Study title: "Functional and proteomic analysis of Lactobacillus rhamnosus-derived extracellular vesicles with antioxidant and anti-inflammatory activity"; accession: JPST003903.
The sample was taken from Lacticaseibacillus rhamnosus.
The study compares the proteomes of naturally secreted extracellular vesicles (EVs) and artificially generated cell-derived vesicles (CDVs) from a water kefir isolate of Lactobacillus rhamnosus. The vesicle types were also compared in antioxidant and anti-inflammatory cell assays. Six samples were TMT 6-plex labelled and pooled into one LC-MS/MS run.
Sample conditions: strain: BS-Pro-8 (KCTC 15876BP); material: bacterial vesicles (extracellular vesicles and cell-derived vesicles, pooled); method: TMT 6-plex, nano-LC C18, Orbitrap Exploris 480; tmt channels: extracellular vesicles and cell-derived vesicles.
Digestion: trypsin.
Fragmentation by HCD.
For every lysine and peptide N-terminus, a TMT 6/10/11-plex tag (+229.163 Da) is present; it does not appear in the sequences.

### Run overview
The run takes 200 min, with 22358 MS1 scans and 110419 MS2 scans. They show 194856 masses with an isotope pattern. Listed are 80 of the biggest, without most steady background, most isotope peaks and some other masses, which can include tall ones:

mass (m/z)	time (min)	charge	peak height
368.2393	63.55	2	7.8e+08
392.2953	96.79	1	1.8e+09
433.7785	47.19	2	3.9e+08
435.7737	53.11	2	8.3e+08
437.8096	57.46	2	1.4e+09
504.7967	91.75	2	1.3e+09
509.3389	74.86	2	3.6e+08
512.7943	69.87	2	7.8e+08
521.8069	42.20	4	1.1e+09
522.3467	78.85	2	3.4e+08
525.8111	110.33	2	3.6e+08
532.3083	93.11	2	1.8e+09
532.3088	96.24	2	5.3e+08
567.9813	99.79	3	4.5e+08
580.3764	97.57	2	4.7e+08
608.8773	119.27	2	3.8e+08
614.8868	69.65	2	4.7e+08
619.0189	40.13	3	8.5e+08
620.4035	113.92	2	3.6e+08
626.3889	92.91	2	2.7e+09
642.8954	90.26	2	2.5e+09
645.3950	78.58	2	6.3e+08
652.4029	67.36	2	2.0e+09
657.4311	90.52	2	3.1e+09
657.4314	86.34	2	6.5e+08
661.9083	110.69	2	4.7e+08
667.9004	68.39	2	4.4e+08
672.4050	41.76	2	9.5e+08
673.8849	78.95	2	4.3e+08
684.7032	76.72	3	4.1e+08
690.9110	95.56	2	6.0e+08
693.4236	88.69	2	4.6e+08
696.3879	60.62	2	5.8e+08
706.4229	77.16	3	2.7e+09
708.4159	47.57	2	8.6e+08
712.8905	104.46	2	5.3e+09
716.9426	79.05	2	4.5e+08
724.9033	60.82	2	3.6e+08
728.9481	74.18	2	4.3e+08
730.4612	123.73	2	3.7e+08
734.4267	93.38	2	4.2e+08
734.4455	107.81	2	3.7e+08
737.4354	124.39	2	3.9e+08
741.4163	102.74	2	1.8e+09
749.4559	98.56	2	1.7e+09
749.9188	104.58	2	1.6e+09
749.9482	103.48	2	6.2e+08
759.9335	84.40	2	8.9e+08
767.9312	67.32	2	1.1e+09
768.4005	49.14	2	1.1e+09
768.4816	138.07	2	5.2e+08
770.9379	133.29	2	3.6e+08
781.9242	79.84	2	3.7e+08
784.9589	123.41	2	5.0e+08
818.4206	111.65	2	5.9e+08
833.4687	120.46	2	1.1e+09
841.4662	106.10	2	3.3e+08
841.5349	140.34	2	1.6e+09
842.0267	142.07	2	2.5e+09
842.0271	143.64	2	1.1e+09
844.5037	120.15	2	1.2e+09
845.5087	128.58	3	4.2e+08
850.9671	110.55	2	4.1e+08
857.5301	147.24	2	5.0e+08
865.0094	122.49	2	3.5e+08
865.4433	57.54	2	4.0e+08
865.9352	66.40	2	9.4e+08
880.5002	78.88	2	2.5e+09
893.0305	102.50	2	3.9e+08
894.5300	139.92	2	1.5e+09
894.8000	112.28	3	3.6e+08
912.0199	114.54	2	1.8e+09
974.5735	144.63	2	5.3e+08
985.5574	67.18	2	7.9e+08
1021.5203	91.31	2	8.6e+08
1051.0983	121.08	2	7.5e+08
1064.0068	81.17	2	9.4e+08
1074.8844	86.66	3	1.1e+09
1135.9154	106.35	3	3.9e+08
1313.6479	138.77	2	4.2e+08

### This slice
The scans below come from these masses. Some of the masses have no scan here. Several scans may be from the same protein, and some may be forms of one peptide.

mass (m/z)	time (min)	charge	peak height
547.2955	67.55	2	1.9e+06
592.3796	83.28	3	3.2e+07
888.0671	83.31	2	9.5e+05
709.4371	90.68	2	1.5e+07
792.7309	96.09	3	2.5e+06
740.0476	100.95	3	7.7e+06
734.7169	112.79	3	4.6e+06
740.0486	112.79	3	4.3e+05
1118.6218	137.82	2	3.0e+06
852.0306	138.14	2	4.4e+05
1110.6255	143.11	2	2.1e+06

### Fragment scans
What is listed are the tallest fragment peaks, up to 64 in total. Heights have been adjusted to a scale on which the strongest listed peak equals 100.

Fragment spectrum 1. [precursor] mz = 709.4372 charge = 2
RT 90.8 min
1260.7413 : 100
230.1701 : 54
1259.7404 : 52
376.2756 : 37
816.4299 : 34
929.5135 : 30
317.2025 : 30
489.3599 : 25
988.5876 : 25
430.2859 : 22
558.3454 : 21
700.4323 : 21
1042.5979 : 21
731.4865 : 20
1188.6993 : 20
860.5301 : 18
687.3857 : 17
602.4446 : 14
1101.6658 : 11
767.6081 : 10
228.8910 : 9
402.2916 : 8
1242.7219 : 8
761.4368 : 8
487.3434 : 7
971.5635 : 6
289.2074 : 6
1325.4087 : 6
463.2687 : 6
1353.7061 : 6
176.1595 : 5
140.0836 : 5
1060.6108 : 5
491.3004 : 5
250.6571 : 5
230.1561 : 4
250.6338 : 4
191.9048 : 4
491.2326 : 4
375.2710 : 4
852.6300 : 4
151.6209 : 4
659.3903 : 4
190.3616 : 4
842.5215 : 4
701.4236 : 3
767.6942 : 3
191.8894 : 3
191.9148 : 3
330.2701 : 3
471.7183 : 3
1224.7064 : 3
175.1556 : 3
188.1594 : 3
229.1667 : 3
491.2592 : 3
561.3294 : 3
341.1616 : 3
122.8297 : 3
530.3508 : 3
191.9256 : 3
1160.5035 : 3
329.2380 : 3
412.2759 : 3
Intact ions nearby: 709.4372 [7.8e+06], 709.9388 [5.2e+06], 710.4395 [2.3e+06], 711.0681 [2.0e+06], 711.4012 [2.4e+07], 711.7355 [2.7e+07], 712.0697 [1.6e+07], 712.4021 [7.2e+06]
Peptide call: SIQEEIIK
Estimated confidence: high
From: Elongation factor G (fusA, A0AAX0JZ08)
Assigned peaks:
1260.7413 : 100 <none>
230.1701 : 54 <tag ion>
1259.7404 : 52 <none>
376.2756 : 37 <y1>
816.4299 : 34 <b5>
929.5135 : 30 <b6>
317.2025 : 30 <b1>
489.3599 : 25 <y2>
988.5876 : 25 <y6>
430.2859 : 22 <b2>
558.3454 : 21 <b3>
700.4323 : 21 <precursor-H2O^2>
1042.5979 : 21 <b7>
731.4865 : 20 <y4>
1188.6993 : 20 <none>
860.5301 : 18 <y5>
687.3857 : 17 <b4>
602.4446 : 14 <y3>
1101.6658 : 11 <y7>
767.6081 : 10 <none>
228.8910 : 9 <none>
402.2916 : 8 <a2>
1242.7219 : 8 <none>
761.4368 : 8 <none>
487.3434 : 7 <none>
971.5635 : 6 <y6-NH3>
289.2074 : 6 <a1>
1325.4087 : 6 <none>
463.2687 : 6 <none>
1353.7061 : 6 <none>
176.1595 : 5 <none>
140.0836 : 5 <none>
1060.6108 : 5 <none>
491.3004 : 5 <none>
250.6571 : 5 <none>
230.1561 : 4 <none>
250.6338 : 4 <none>
191.9048 : 4 <none>
491.2326 : 4 <none>
375.2710 : 4 <none>
852.6300 : 4 <none>
151.6209 : 4 <none>
659.3903 : 4 <a4>
190.3616 : 4 <none>
842.5215 : 4 <y5-H2O>
701.4236 : 3 <none>
767.6942 : 3 <none>
191.8894 : 3 <none>
191.9148 : 3 <none>
330.2701 : 3 <none>
471.7183 : 3 <none>
1224.7064 : 3 <none>
175.1556 : 3 <none>
188.1594 : 3 <none>
229.1667 : 3 <none>
491.2592 : 3 <none>
561.3294 : 3 <none>
341.1616 : 3 <none>
122.8297 : 3 <none>
530.3508 : 3 <a3>
191.9256 : 3 <none>
1160.5035 : 3 <none>
329.2380 : 3 <none>
412.2759 : 3 <b2-H2O>

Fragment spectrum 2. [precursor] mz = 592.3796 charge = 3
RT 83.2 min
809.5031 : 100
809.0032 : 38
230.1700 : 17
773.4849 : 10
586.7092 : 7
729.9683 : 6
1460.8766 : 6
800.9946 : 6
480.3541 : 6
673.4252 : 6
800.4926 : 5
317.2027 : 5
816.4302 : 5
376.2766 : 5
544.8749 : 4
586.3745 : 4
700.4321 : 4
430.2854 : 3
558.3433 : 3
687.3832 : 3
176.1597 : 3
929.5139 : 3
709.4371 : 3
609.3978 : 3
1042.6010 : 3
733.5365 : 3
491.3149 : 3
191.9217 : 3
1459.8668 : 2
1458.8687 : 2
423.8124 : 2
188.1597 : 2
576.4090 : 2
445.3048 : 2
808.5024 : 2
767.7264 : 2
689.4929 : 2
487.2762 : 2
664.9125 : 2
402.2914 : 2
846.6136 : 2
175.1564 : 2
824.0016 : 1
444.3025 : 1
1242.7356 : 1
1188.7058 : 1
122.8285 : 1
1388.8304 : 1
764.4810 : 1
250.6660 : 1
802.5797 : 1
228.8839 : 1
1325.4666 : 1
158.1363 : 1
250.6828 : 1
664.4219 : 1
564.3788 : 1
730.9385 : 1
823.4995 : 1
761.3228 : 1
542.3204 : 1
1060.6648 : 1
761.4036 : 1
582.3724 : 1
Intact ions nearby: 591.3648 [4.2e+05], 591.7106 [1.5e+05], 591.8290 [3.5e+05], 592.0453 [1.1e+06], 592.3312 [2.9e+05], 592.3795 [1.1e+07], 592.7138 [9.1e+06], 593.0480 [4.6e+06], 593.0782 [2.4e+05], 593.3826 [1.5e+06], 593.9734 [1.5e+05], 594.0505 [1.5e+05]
Compared with scan 1, the neutral mass is about 357.26 Da heavier. Recurring here: scan 1's b1, b2, b3, b4, b5, b6, b7 and y1. Shifted by that mass: that scan's y2 to 846.6136 (y3 here).
Peptide call: SIQEEIIKK
Estimated confidence: high
From: Elongation factor G (fusA, A0AAX0JZ08)
Assigned peaks:
809.5031 : 100 <none>
809.0032 : 38 <none>
230.1700 : 17 <tag ion>
773.4849 : 10 <none>
586.7092 : 7 <precursor-NH3^3>
729.9683 : 6 <y8^2>
1460.8766 : 6 <none>
800.9946 : 6 <none>
480.3541 : 6 <y4^2>
673.4252 : 6 <y7^2>
800.4926 : 5 <none>
317.2027 : 5 <b1>
816.4302 : 5 <b5>
376.2766 : 5 <y1>
544.8749 : 4 <y5^2>
586.3745 : 4 <precursor-H2O^3>
700.4321 : 4 <b8^2>
430.2854 : 3 <b2>
558.3433 : 3 <b3>
687.3832 : 3 <b4>
176.1597 : 3 <none>
929.5139 : 3 <b6>
709.4371 : 3 <none>
609.3978 : 3 <y6^2>
1042.6010 : 3 <b7>
733.5365 : 3 <y2>
491.3149 : 3 <none>
191.9217 : 3 <none>
1459.8668 : 2 <none>
1458.8687 : 2 <none>
423.8124 : 2 <y3^2>
188.1597 : 2 <none>
576.4090 : 2 <none>
445.3048 : 2 <none>
808.5024 : 2 <none>
767.7264 : 2 <none>
689.4929 : 2 <none>
487.2762 : 2 <none>
664.9125 : 2 <y7-NH3^2>
402.2914 : 2 <a2>
846.6136 : 2 <y3>
175.1564 : 2 <none>
824.0016 : 1 <none>
444.3025 : 1 <none>
1242.7356 : 1 <none>
1188.7058 : 1 <none>
122.8285 : 1 <none>
1388.8304 : 1 <none>
764.4810 : 1 <none>
250.6660 : 1 <none>
802.5797 : 1 <none>
228.8839 : 1 <none>
1325.4666 : 1 <none>
158.1363 : 1 <none>
250.6828 : 1 <none>
664.4219 : 1 <y7-H2O^2>
564.3788 : 1 <none>
730.9385 : 1 <none>
823.4995 : 1 <none>
761.3228 : 1 <none>
542.3204 : 1 <none>
1060.6648 : 1 <none>
761.4036 : 1 <none>
582.3724 : 1 <none>

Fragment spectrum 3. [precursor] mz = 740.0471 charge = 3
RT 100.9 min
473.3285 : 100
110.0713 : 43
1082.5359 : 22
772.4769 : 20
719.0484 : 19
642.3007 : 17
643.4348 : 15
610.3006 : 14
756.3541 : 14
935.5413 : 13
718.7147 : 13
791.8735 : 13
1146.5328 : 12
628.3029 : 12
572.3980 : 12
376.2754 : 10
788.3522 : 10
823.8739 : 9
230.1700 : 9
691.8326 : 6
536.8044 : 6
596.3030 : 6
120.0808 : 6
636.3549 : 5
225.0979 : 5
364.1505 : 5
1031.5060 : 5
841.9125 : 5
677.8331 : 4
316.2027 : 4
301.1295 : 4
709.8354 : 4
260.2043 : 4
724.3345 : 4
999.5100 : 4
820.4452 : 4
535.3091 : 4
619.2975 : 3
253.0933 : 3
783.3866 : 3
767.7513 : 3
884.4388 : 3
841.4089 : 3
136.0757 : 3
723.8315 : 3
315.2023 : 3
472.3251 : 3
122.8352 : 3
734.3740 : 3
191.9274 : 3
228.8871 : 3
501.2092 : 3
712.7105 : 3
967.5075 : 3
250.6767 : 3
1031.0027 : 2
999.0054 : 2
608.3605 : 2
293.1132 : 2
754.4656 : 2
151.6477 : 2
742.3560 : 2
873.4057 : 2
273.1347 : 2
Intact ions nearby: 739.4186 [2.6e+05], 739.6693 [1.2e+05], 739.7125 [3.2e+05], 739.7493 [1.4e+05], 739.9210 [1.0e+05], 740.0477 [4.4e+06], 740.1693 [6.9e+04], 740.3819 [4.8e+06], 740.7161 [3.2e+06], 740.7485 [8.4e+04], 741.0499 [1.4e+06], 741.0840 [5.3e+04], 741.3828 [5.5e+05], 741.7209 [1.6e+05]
Peptide call: GTFTM(ox)TFDHYEAVPK
Estimated confidence: high
From: Elongation factor G (fusA, A0AAX0JZ08)
Assigned peaks:
473.3285 : 100 <y2>
110.0713 : 43 <imm(H)>
1082.5359 : 22 <b8-CH4SO>
772.4769 : 20 <y5>
719.0484 : 19 <precursor-CH4SO^3 13C>
642.3007 : 17 <b9^2>
643.4348 : 15 <y4>
610.3006 : 14 <none>
756.3541 : 14 <none>
935.5413 : 13 <y6>
718.7147 : 13 <precursor-CH4SO^3>
791.8735 : 13 <none>
1146.5328 : 12 <b8>
628.3029 : 12 <none>
572.3980 : 12 <y3>
376.2754 : 10 <y1>
788.3522 : 10 <b11^2>
823.8739 : 9 <b12^2>
230.1700 : 9 <tag ion>
691.8326 : 6 <none>
536.8044 : 6 <y7^2>
596.3030 : 6 <none>
120.0808 : 6 <imm(F)>
636.3549 : 5 <b4>
225.0979 : 5 <internal DH-CO>
364.1505 : 5 <internal TFD>
1031.5060 : 5 <b7>
841.9125 : 5 <none>
677.8331 : 4 <none>
316.2027 : 4 <none>
301.1295 : 4 <internal HY>
709.8354 : 4 <none>
260.2043 : 4 <none>
724.3345 : 4 <b10^2 13C>
999.5100 : 4 <none>
820.4452 : 4 <b6-CH4SO>
535.3091 : 4 <b3>
619.2975 : 3 <none>
253.0933 : 3 <internal DH>
783.3866 : 3 <b5>
767.7513 : 3 <none>
884.4388 : 3 <b6>
841.4089 : 3 <none>
136.0757 : 3 <imm(Y)>
723.8315 : 3 <b10^2>
315.2023 : 3 <none>
472.3251 : 3 <none>
122.8352 : 3 <none>
734.3740 : 3 <precursor-NH3^3>
191.9274 : 3 <none>
228.8871 : 3 <none>
501.2092 : 3 <internal TFDH>
712.7105 : 3 <none>
967.5075 : 3 <b7-CH4SO>
250.6767 : 3 <none>
1031.0027 : 2 <none>
999.0054 : 2 <none>
608.3605 : 2 <a4>
293.1132 : 2 <internal YE>
754.4656 : 2 <y5-H2O>
151.6477 : 2 <none>
742.3560 : 2 <none>
873.4057 : 2 <b13^2>
273.1347 : 2 <internal HY-CO>

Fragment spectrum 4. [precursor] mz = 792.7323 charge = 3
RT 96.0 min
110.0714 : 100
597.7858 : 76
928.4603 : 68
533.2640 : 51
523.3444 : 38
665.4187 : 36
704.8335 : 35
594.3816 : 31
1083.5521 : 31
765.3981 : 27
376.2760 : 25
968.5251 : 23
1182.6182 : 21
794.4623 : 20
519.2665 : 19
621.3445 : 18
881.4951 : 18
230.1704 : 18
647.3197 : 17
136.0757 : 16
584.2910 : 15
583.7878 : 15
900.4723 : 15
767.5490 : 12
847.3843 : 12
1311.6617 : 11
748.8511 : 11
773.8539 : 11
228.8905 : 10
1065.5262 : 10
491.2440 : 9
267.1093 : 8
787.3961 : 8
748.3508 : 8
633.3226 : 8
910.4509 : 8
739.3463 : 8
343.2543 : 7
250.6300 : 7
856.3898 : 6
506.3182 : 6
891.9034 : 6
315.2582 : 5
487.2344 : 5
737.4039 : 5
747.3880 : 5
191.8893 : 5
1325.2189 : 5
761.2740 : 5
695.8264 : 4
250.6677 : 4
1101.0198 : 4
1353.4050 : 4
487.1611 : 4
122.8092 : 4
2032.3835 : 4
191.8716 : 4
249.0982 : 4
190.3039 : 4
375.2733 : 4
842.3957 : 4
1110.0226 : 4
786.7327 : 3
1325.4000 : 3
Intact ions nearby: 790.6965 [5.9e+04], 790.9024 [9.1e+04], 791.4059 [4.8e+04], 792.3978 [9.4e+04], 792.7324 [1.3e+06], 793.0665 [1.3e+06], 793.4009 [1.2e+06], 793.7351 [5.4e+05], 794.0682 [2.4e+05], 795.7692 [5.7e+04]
Peptide call: LYDGSYHEVDSSEAAFK
Estimated confidence: high
From: Elongation factor G (fusA, A0AAX0JZ08)
Assigned peaks:
110.0714 : 100 <imm(H)>
597.7858 : 76 <b8^2>
928.4603 : 68 <b6>
533.2640 : 51 <b7^2>
523.3444 : 38 <y2>
665.4187 : 36 <y4>
704.8335 : 35 <b10^2>
594.3816 : 31 <y3>
1083.5521 : 31 <y8>
765.3981 : 27 <b5>
376.2760 : 25 <y1>
968.5251 : 23 <y7>
1182.6182 : 21 <y9>
794.4623 : 20 <y5>
519.2665 : 19 <none>
621.3445 : 18 <b3>
881.4951 : 18 <y6>
230.1704 : 18 <tag ion>
647.3197 : 17 <b9^2>
136.0757 : 16 <imm(Y)>
584.2910 : 15 <none>
583.7878 : 15 <none>
900.4723 : 15 <a6>
767.5490 : 12 <none>
847.3843 : 12 <b13-H2O^2>
1311.6617 : 11 <y10>
748.8511 : 11 <b11^2 13C>
773.8539 : 11 <none>
228.8905 : 10 <none>
1065.5262 : 10 <b7>
491.2440 : 9 <none>
267.1093 : 8 <internal HE>
787.3961 : 8 <none>
748.3508 : 8 <b11^2>
633.3226 : 8 <none>
910.4509 : 8 <b6-H2O>
739.3463 : 8 <b11-H2O^2>
343.2543 : 7 <b1>
250.6300 : 7 <none>
856.3898 : 6 <b13^2>
506.3182 : 6 <b2>
891.9034 : 6 <b14^2>
315.2582 : 5 <a1>
487.2344 : 5 <none>
737.4039 : 5 <a5>
747.3880 : 5 <b5-H2O>
191.8893 : 5 <none>
1325.2189 : 5 <none>
761.2740 : 5 <none>
695.8264 : 4 <b10-H2O^2>
250.6677 : 4 <none>
1101.0198 : 4 <none>
1353.4050 : 4 <none>
487.1611 : 4 <none>
122.8092 : 4 <none>
2032.3835 : 4 <none>
191.8716 : 4 <none>
249.0982 : 4 <internal HE-H2O>
190.3039 : 4 <none>
375.2733 : 4 <none>
842.3957 : 4 <none>
1110.0226 : 4 <none>
786.7327 : 3 <precursor-H2O^3>
1325.4000 : 3 <none>

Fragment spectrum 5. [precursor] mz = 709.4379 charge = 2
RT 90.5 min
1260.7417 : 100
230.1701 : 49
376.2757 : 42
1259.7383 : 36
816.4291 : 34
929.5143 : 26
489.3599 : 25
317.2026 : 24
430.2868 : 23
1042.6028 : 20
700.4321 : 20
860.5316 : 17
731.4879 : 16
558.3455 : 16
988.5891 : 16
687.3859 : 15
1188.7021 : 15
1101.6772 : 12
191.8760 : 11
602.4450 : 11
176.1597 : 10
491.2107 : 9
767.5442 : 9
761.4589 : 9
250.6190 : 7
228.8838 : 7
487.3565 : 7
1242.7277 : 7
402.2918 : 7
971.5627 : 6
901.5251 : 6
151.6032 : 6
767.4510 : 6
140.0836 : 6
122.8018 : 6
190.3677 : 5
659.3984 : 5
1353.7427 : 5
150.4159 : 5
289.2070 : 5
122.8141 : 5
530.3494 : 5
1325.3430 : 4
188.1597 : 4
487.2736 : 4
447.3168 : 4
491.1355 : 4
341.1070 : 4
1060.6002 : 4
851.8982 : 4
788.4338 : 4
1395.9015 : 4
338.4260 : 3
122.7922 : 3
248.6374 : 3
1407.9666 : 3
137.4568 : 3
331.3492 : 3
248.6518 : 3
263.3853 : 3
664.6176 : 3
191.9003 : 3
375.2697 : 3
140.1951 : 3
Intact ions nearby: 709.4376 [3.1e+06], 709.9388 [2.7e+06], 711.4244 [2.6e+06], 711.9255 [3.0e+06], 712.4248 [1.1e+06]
Same precursor as scan 1 and at about the same time. Recurring here: scan 1's b7, y1, y2, y3, y4, y5, y6 and y7.
Peptide call: SIQEEIIK
Estimated confidence: high
From: Elongation factor G (fusA, A0AAX0JZ08)
Assigned peaks:
1260.7417 : 100 <none>
230.1701 : 49 <tag ion>
376.2757 : 42 <y1>
1259.7383 : 36 <none>
816.4291 : 34 <b5>
929.5143 : 26 <b6>
489.3599 : 25 <y2>
317.2026 : 24 <b1>
430.2868 : 23 <b2>
1042.6028 : 20 <b7>
700.4321 : 20 <precursor-H2O^2>
860.5316 : 17 <y5>
731.4879 : 16 <y4>
558.3455 : 16 <b3>
988.5891 : 16 <y6>
687.3859 : 15 <b4>
1188.7021 : 15 <none>
1101.6772 : 12 <y7>
191.8760 : 11 <none>
602.4450 : 11 <y3>
176.1597 : 10 <none>
491.2107 : 9 <none>
767.5442 : 9 <none>
761.4589 : 9 <none>
250.6190 : 7 <none>
228.8838 : 7 <none>
487.3565 : 7 <none>
1242.7277 : 7 <none>
402.2918 : 7 <a2>
971.5627 : 6 <y6-NH3>
901.5251 : 6 <a6>
151.6032 : 6 <none>
767.4510 : 6 <none>
140.0836 : 6 <none>
122.8018 : 6 <none>
190.3677 : 5 <none>
659.3984 : 5 <none>
1353.7427 : 5 <none>
150.4159 : 5 <none>
289.2070 : 5 <a1>
122.8141 : 5 <none>
530.3494 : 5 <a3>
1325.3430 : 4 <none>
188.1597 : 4 <none>
487.2736 : 4 <none>
447.3168 : 4 <none>
491.1355 : 4 <none>
341.1070 : 4 <none>
1060.6002 : 4 <none>
851.8982 : 4 <none>
788.4338 : 4 <a5>
1395.9015 : 4 <none>
338.4260 : 3 <none>
122.7922 : 3 <none>
248.6374 : 3 <none>
1407.9666 : 3 <none>
137.4568 : 3 <none>
331.3492 : 3 <none>
248.6518 : 3 <none>
263.3853 : 3 <none>
664.6176 : 3 <none>
191.9003 : 3 <none>
375.2697 : 3 <none>
140.1951 : 3 <none>

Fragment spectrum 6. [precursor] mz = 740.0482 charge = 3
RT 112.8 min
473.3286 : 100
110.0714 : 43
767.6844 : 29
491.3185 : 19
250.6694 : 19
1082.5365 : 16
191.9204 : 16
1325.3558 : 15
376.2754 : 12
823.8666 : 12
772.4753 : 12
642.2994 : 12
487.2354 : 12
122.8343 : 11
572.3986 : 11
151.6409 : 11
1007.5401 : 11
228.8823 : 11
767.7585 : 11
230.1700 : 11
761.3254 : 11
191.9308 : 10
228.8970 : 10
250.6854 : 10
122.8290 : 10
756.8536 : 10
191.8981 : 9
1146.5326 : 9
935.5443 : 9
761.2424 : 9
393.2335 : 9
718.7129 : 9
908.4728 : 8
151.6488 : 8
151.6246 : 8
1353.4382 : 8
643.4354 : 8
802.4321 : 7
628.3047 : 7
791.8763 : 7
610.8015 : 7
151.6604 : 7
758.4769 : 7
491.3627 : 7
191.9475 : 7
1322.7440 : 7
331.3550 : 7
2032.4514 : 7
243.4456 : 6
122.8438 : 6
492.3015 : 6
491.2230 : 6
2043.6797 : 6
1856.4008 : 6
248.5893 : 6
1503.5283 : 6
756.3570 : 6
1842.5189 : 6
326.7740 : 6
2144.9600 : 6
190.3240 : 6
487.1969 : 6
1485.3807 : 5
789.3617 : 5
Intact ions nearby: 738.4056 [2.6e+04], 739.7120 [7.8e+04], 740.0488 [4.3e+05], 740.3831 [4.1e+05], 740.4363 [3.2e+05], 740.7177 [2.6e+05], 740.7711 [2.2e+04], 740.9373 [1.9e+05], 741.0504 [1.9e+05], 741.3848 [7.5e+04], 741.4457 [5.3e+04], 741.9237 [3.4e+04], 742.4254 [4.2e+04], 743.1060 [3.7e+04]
Same precursor as scan 3, but 12 min later. Recurring here: scan 3's b9^2, b12^2, y1, y2, y3, y4, y5 and y6.
Peptide call: GTFTM(ox)TFDHYEAVPK
Estimated confidence: high
From: Elongation factor G (fusA, A0AAX0JZ08)
Assigned peaks:
473.3286 : 100 <y2>
110.0714 : 43 <imm(H)>
767.6844 : 29 <none>
491.3185 : 19 <none>
250.6694 : 19 <none>
1082.5365 : 16 <b8-CH4SO>
191.9204 : 16 <none>
1325.3558 : 15 <none>
376.2754 : 12 <y1>
823.8666 : 12 <b12^2>
772.4753 : 12 <y5>
642.2994 : 12 <b9^2>
487.2354 : 12 <none>
122.8343 : 11 <none>
572.3986 : 11 <y3>
151.6409 : 11 <none>
1007.5401 : 11 <none>
228.8823 : 11 <none>
767.7585 : 11 <none>
230.1700 : 11 <tag ion>
761.3254 : 11 <none>
191.9308 : 10 <none>
228.8970 : 10 <none>
250.6854 : 10 <none>
122.8290 : 10 <none>
756.8536 : 10 <none>
191.8981 : 9 <none>
1146.5326 : 9 <b8>
935.5443 : 9 <y6>
761.2424 : 9 <none>
393.2335 : 9 <none>
718.7129 : 9 <precursor-CH4SO^3>
908.4728 : 8 <none>
151.6488 : 8 <none>
151.6246 : 8 <none>
1353.4382 : 8 <none>
643.4354 : 8 <y4>
802.4321 : 7 <none>
628.3047 : 7 <none>
791.8763 : 7 <none>
610.8015 : 7 <none>
151.6604 : 7 <none>
758.4769 : 7 <none>
491.3627 : 7 <none>
191.9475 : 7 <none>
1322.7440 : 7 <none>
331.3550 : 7 <none>
2032.4514 : 7 <none>
243.4456 : 6 <none>
122.8438 : 6 <none>
492.3015 : 6 <none>
491.2230 : 6 <none>
2043.6797 : 6 <none>
1856.4008 : 6 <none>
248.5893 : 6 <none>
1503.5283 : 6 <none>
756.3570 : 6 <none>
1842.5189 : 6 <none>
326.7740 : 6 <none>
2144.9600 : 6 <none>
190.3240 : 6 <none>
487.1969 : 6 <none>
1485.3807 : 5 <none>
789.3617 : 5 <none>

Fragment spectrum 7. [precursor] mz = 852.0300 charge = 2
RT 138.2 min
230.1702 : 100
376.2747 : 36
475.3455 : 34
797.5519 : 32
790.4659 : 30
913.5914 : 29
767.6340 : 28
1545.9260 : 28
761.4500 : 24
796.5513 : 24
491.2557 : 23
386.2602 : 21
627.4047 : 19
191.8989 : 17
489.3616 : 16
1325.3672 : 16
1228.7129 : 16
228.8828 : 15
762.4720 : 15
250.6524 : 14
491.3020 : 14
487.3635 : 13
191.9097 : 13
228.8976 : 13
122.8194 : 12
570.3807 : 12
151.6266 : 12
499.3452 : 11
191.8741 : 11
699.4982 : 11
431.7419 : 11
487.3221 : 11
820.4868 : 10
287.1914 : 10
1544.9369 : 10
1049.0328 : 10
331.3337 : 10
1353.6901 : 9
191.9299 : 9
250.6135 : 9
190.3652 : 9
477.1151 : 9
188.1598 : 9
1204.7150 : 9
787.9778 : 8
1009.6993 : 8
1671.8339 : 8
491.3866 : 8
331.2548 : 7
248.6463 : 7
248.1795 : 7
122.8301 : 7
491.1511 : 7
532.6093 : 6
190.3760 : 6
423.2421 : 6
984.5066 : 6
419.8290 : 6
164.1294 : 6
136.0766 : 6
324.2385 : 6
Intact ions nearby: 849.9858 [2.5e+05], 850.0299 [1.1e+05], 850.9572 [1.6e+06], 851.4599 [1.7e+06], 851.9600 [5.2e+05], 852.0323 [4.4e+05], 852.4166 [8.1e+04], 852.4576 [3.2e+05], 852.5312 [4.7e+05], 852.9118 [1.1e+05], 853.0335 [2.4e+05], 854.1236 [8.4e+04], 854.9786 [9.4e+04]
Peptide call: GVLAGYPLIDVK
Estimated confidence: high
From: Elongation factor G (fusA, A0AAX0JZ08)
Assigned peaks:
230.1702 : 100 <tag ion>
376.2747 : 36 <y1>
475.3455 : 34 <y2>
797.5519 : 32 <none>
790.4659 : 30 <b6>
913.5914 : 29 <y6>
767.6340 : 28 <none>
1545.9260 : 28 <none>
761.4500 : 24 <none>
796.5513 : 24 <none>
491.2557 : 23 <none>
386.2602 : 21 <b2>
627.4047 : 19 <b5>
191.8989 : 17 <none>
489.3616 : 16 <none>
1325.3672 : 16 <none>
1228.7129 : 16 <b10>
228.8828 : 15 <none>
762.4720 : 15 <a6>
250.6524 : 14 <none>
491.3020 : 14 <none>
487.3635 : 13 <none>
191.9097 : 13 <none>
228.8976 : 13 <none>
122.8194 : 12 <none>
570.3807 : 12 <b4>
151.6266 : 12 <none>
499.3452 : 11 <b3>
191.8741 : 11 <none>
699.4982 : 11 <none>
431.7419 : 11 <none>
487.3221 : 11 <none>
820.4868 : 10 <none>
287.1914 : 10 <b1>
1544.9369 : 10 <none>
1049.0328 : 10 <none>
331.3337 : 10 <none>
1353.6901 : 9 <none>
191.9299 : 9 <none>
250.6135 : 9 <none>
190.3652 : 9 <none>
477.1151 : 9 <none>
188.1598 : 9 <none>
1204.7150 : 9 <y9>
787.9778 : 8 <none>
1009.6993 : 8 <none>
1671.8339 : 8 <none>
491.3866 : 8 <none>
331.2548 : 7 <none>
248.6463 : 7 <none>
248.1795 : 7 <none>
122.8301 : 7 <none>
491.1511 : 7 <none>
532.6093 : 6 <none>
190.3760 : 6 <none>
423.2421 : 6 <none>
984.5066 : 6 <none>
419.8290 : 6 <none>
164.1294 : 6 <none>
136.0766 : 6 <imm(Y)>
324.2385 : 6 <none>

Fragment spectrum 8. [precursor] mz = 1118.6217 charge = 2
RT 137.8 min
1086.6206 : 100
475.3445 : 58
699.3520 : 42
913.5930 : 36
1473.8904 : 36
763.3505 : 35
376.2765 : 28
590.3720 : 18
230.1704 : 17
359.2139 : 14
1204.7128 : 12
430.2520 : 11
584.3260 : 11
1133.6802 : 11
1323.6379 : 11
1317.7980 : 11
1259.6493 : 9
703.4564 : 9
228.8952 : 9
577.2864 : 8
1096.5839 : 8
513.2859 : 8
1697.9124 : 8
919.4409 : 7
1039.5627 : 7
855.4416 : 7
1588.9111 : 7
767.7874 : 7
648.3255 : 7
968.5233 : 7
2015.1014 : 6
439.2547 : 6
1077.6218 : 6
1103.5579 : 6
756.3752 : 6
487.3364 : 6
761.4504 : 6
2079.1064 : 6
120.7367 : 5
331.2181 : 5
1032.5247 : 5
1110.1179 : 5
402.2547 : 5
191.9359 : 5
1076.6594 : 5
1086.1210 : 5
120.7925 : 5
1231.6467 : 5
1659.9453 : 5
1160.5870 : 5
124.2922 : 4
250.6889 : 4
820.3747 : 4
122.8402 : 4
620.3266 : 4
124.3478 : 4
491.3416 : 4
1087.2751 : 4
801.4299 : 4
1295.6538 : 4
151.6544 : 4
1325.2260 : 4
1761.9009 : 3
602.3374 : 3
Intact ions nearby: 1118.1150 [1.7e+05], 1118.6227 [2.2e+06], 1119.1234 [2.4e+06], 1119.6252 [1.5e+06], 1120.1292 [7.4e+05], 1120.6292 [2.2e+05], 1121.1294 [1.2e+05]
Relative to scan 7, the neutral mass is about 533.18 Da heavier. Recurring here: that scan's y1, y2, y6 and y9. Moved by the same mass: that scan's b1 to 820.3747 (b6 here), b2 to 919.4409 (b7 here), b3 to 1032.5247 (b8 here), b4 to 1103.5579 (b9 here), b5 to 1160.5870 (b10 here).
Peptide call: EAM(ox)AN(deam)GVLAGYPLIDVK
Estimated confidence: high
From: Elongation factor G (fusA, A0AAX0JZ08)
Assigned peaks:
1086.6206 : 100 <precursor-CH4SO^2>
475.3445 : 58 <y2>
699.3520 : 42 <b5-CH4SO>
913.5930 : 36 <y6>
1473.8904 : 36 <y12>
763.3505 : 35 <b5>
376.2765 : 28 <y1>
590.3720 : 18 <y3>
230.1704 : 17 <tag ion>
359.2139 : 14 <b1>
1204.7128 : 12 <y9>
430.2520 : 11 <b2>
584.3260 : 11 <b4-CH4SO>
1133.6802 : 11 <y8>
1323.6379 : 11 <b11>
1317.7980 : 11 <y10>
1259.6493 : 9 <b11-CH4SO>
703.4564 : 9 <y4>
228.8952 : 9 <none>
577.2864 : 8 <b3>
1096.5839 : 8 <b10-CH4SO>
513.2859 : 8 <b3-CH4SO>
1697.9124 : 8 <none>
919.4409 : 7 <b7>
1039.5627 : 7 <b9-CH4SO>
855.4416 : 7 <b7-CH4SO>
1588.9111 : 7 <y13>
767.7874 : 7 <none>
648.3255 : 7 <b4>
968.5233 : 7 <b8-CH4SO>
2015.1014 : 6 <none>
439.2547 : 6 <internal PLID>
1077.6218 : 6 <none>
1103.5579 : 6 <b9>
756.3752 : 6 <b6-CH4SO>
487.3364 : 6 <none>
761.4504 : 6 <none>
2079.1064 : 6 <none>
120.7367 : 5 <none>
331.2181 : 5 <a1>
1032.5247 : 5 <b8>
1110.1179 : 5 <precursor-NH3^2>
402.2547 : 5 <a2>
191.9359 : 5 <none>
1076.6594 : 5 <y7>
1086.1210 : 5 <none>
120.7925 : 5 <none>
1231.6467 : 5 <none>
1659.9453 : 5 <y14>
1160.5870 : 5 <b10>
124.2922 : 4 <none>
250.6889 : 4 <none>
820.3747 : 4 <b6>
122.8402 : 4 <none>
620.3266 : 4 <a4>
124.3478 : 4 <none>
491.3416 : 4 <none>
1087.2751 : 4 <none>
801.4299 : 4 <none>
1295.6538 : 4 <a11>
151.6544 : 4 <none>
1325.2260 : 4 <none>
1761.9009 : 3 <b15>
602.3374 : 3 <none>

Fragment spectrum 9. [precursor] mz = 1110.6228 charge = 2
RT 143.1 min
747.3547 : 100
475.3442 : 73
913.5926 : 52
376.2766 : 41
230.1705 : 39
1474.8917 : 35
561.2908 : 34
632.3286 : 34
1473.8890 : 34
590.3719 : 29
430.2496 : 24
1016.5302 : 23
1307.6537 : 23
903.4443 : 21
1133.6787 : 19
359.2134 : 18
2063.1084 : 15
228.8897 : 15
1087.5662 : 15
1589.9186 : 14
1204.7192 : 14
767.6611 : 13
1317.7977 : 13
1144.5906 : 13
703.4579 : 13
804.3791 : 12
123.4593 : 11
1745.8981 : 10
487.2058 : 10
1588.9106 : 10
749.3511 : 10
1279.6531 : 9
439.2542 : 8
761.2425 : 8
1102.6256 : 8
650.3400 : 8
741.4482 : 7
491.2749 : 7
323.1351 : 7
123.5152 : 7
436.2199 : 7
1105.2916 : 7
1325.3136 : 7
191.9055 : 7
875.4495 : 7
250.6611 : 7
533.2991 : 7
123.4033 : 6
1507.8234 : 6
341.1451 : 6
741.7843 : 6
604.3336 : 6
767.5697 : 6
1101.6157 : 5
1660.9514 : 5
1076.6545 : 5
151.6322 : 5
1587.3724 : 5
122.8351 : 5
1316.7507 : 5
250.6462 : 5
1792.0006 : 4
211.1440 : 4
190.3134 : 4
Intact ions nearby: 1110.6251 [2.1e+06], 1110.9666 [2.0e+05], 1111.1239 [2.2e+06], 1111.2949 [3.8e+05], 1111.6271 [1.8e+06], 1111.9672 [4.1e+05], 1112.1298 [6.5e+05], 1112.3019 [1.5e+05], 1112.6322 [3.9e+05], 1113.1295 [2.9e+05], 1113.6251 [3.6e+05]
Relative to scan 8, this peptide measures about 16.00 Da lighter. The peaks in common include that scan's y4, y6, y7, y8, y9, y10, y12 and y13. Moved by the same mass: that scan's b3 to 561.2908, b4 to 632.3286, b5 to 747.3547, b6 to 804.3791, b7 to 903.4443.
Peptide call: EAMAN(deam)GVLAGYPLIDVK
Estimated confidence: high
From: Elongation factor G (fusA, A0AAX0JZ08)
Assigned peaks:
747.3547 : 100 <b5>
475.3442 : 73 <y2>
913.5926 : 52 <y6>
376.2766 : 41 <y1>
230.1705 : 39 <tag ion>
1474.8917 : 35 <y12 13C>
561.2908 : 34 <b3>
632.3286 : 34 <b4>
1473.8890 : 34 <y12>
590.3719 : 29 <y3>
430.2496 : 24 <b2>
1016.5302 : 23 <b8>
1307.6537 : 23 <b11>
903.4443 : 21 <b7>
1133.6787 : 19 <y8>
359.2134 : 18 <b1>
2063.1084 : 15 <none>
228.8897 : 15 <none>
1087.5662 : 15 <b9>
1589.9186 : 14 <y13 13C>
1204.7192 : 14 <y9>
767.6611 : 13 <none>
1317.7977 : 13 <y10>
1144.5906 : 13 <b10>
703.4579 : 13 <y4>
804.3791 : 12 <b6>
123.4593 : 11 <none>
1745.8981 : 10 <b15>
487.2058 : 10 <none>
1588.9106 : 10 <y13>
749.3511 : 10 <none>
1279.6531 : 9 <a11>
439.2542 : 8 <internal PLID>
761.2425 : 8 <none>
1102.6256 : 8 <none>
650.3400 : 8 <none>
741.4482 : 7 <none>
491.2749 : 7 <none>
323.1351 : 7 <none>
123.5152 : 7 <none>
436.2199 : 7 <none>
1105.2916 : 7 <none>
1325.3136 : 7 <none>
191.9055 : 7 <none>
875.4495 : 7 <a7>
250.6611 : 7 <none>
533.2991 : 7 <a3>
123.4033 : 6 <none>
1507.8234 : 6 <none>
341.1451 : 6 <none>
741.7843 : 6 <none>
604.3336 : 6 <a4>
767.5697 : 6 <none>
1101.6157 : 5 <precursor-H2O^2>
1660.9514 : 5 <none>
1076.6545 : 5 <y7>
151.6322 : 5 <none>
1587.3724 : 5 <none>
122.8351 : 5 <none>
1316.7507 : 5 <none>
250.6462 : 5 <none>
1792.0006 : 4 <none>
211.1440 : 4 <internal PL>
190.3134 : 4 <none>

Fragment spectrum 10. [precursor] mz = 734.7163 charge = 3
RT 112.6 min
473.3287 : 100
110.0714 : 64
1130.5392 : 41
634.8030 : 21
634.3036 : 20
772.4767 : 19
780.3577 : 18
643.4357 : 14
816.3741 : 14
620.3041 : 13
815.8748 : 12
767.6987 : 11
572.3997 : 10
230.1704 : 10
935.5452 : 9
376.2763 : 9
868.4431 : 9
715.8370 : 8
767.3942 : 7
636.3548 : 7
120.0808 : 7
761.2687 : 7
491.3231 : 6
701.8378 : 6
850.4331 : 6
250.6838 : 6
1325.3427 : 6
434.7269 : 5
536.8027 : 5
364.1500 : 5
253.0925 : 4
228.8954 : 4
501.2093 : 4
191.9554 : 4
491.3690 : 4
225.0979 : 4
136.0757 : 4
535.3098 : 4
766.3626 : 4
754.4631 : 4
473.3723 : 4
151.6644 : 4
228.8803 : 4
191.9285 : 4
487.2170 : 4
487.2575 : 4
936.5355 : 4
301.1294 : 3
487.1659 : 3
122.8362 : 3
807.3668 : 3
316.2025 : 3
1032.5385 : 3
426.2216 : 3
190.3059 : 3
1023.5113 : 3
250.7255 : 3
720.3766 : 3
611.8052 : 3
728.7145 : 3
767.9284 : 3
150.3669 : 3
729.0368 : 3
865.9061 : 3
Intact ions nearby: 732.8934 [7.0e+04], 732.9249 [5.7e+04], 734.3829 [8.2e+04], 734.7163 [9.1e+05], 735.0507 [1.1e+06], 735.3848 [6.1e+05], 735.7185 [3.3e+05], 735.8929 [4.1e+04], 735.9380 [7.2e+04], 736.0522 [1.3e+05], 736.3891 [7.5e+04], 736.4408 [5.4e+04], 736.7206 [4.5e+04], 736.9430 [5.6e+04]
Relative to scan 3, the neutral mass is about 15.99 Da lighter. The peaks in common include that scan's b4, y1, y2, y3, y4, y5, y6 and y7^2. Shifted by that mass, divided by the ion's charge: scan 3's b5 to 767.3942, b6 to 868.4431, b8 to 1130.5392, b9^2 to 634.3036, b10^2 to 715.8370.
Peptide call: GTFTMTFDHYEAVPK
Estimated confidence: high
From: Elongation factor G (fusA, A0AAX0JZ08)
Assigned peaks:
473.3287 : 100 <y2>
110.0714 : 64 <imm(H)>
1130.5392 : 41 <b8>
634.8030 : 21 <b9^2 13C>
634.3036 : 20 <b9^2>
772.4767 : 19 <y5>
780.3577 : 18 <b11^2>
643.4357 : 14 <y4>
816.3741 : 14 <b12^2 13C>
620.3041 : 13 <none>
815.8748 : 12 <b12^2>
767.6987 : 11 <none>
572.3997 : 10 <y3>
230.1704 : 10 <tag ion>
935.5452 : 9 <y6>
376.2763 : 9 <y1>
868.4431 : 9 <b6>
715.8370 : 8 <b10^2>
767.3942 : 7 <b5>
636.3548 : 7 <b4>
120.0808 : 7 <imm(F)>
761.2687 : 7 <none>
491.3231 : 6 <none>
701.8378 : 6 <none>
850.4331 : 6 <b6-H2O>
250.6838 : 6 <none>
1325.3427 : 6 <none>
434.7269 : 5 <none>
536.8027 : 5 <y7^2>
364.1500 : 5 <internal TFD>
253.0925 : 4 <internal DH>
228.8954 : 4 <none>
501.2093 : 4 <internal TFDH>
191.9554 : 4 <none>
491.3690 : 4 <none>
225.0979 : 4 <internal DH-CO>
136.0757 : 4 <imm(Y)>
535.3098 : 4 <b3>
766.3626 : 4 <none>
754.4631 : 4 <y5-H2O>
473.3723 : 4 <none>
151.6644 : 4 <none>
228.8803 : 4 <none>
191.9285 : 4 <none>
487.2170 : 4 <none>
487.2575 : 4 <none>
936.5355 : 4 <none>
301.1294 : 3 <internal HY>
487.1659 : 3 <none>
122.8362 : 3 <none>
807.3668 : 3 <none>
316.2025 : 3 <none>
1032.5385 : 3 <none>
426.2216 : 3 <none>
190.3059 : 3 <none>
1023.5113 : 3 <none>
250.7255 : 3 <none>
720.3766 : 3 <none>
611.8052 : 3 <none>
728.7145 : 3 <precursor-H2O^3>
767.9284 : 3 <none>
150.3669 : 3 <none>
729.0368 : 3 <precursor-NH3^3>
865.9061 : 3 <none>

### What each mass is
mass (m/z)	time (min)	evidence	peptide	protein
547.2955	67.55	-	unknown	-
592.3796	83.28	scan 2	SIQEEIIKK	fusA
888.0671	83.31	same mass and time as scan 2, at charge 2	SIQEEIIKK	fusA
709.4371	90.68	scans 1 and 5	SIQEEIIK	fusA
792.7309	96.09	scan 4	LYDGSYHEVDSSEAAFK	fusA
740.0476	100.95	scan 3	GTFTM(ox)TFDHYEAVPK	fusA
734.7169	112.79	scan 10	GTFTMTFDHYEAVPK	fusA
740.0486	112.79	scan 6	GTFTM(ox)TFDHYEAVPK	fusA
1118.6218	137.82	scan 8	EAM(ox)AN(deam)GVLAGYPLIDVK	fusA
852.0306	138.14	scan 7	GVLAGYPLIDVK	fusA
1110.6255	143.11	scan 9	EAMAN(deam)GVLAGYPLIDVK	fusA

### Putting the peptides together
- Scans 1, 2, 3, 4, 5, 6, 7, 8, 9 and 10: 6 peptides of Elongation factor G (fusA, A0AAX0JZ08). These scans cover residues 549-565, 568-584 and 668-691 of its 700 residues.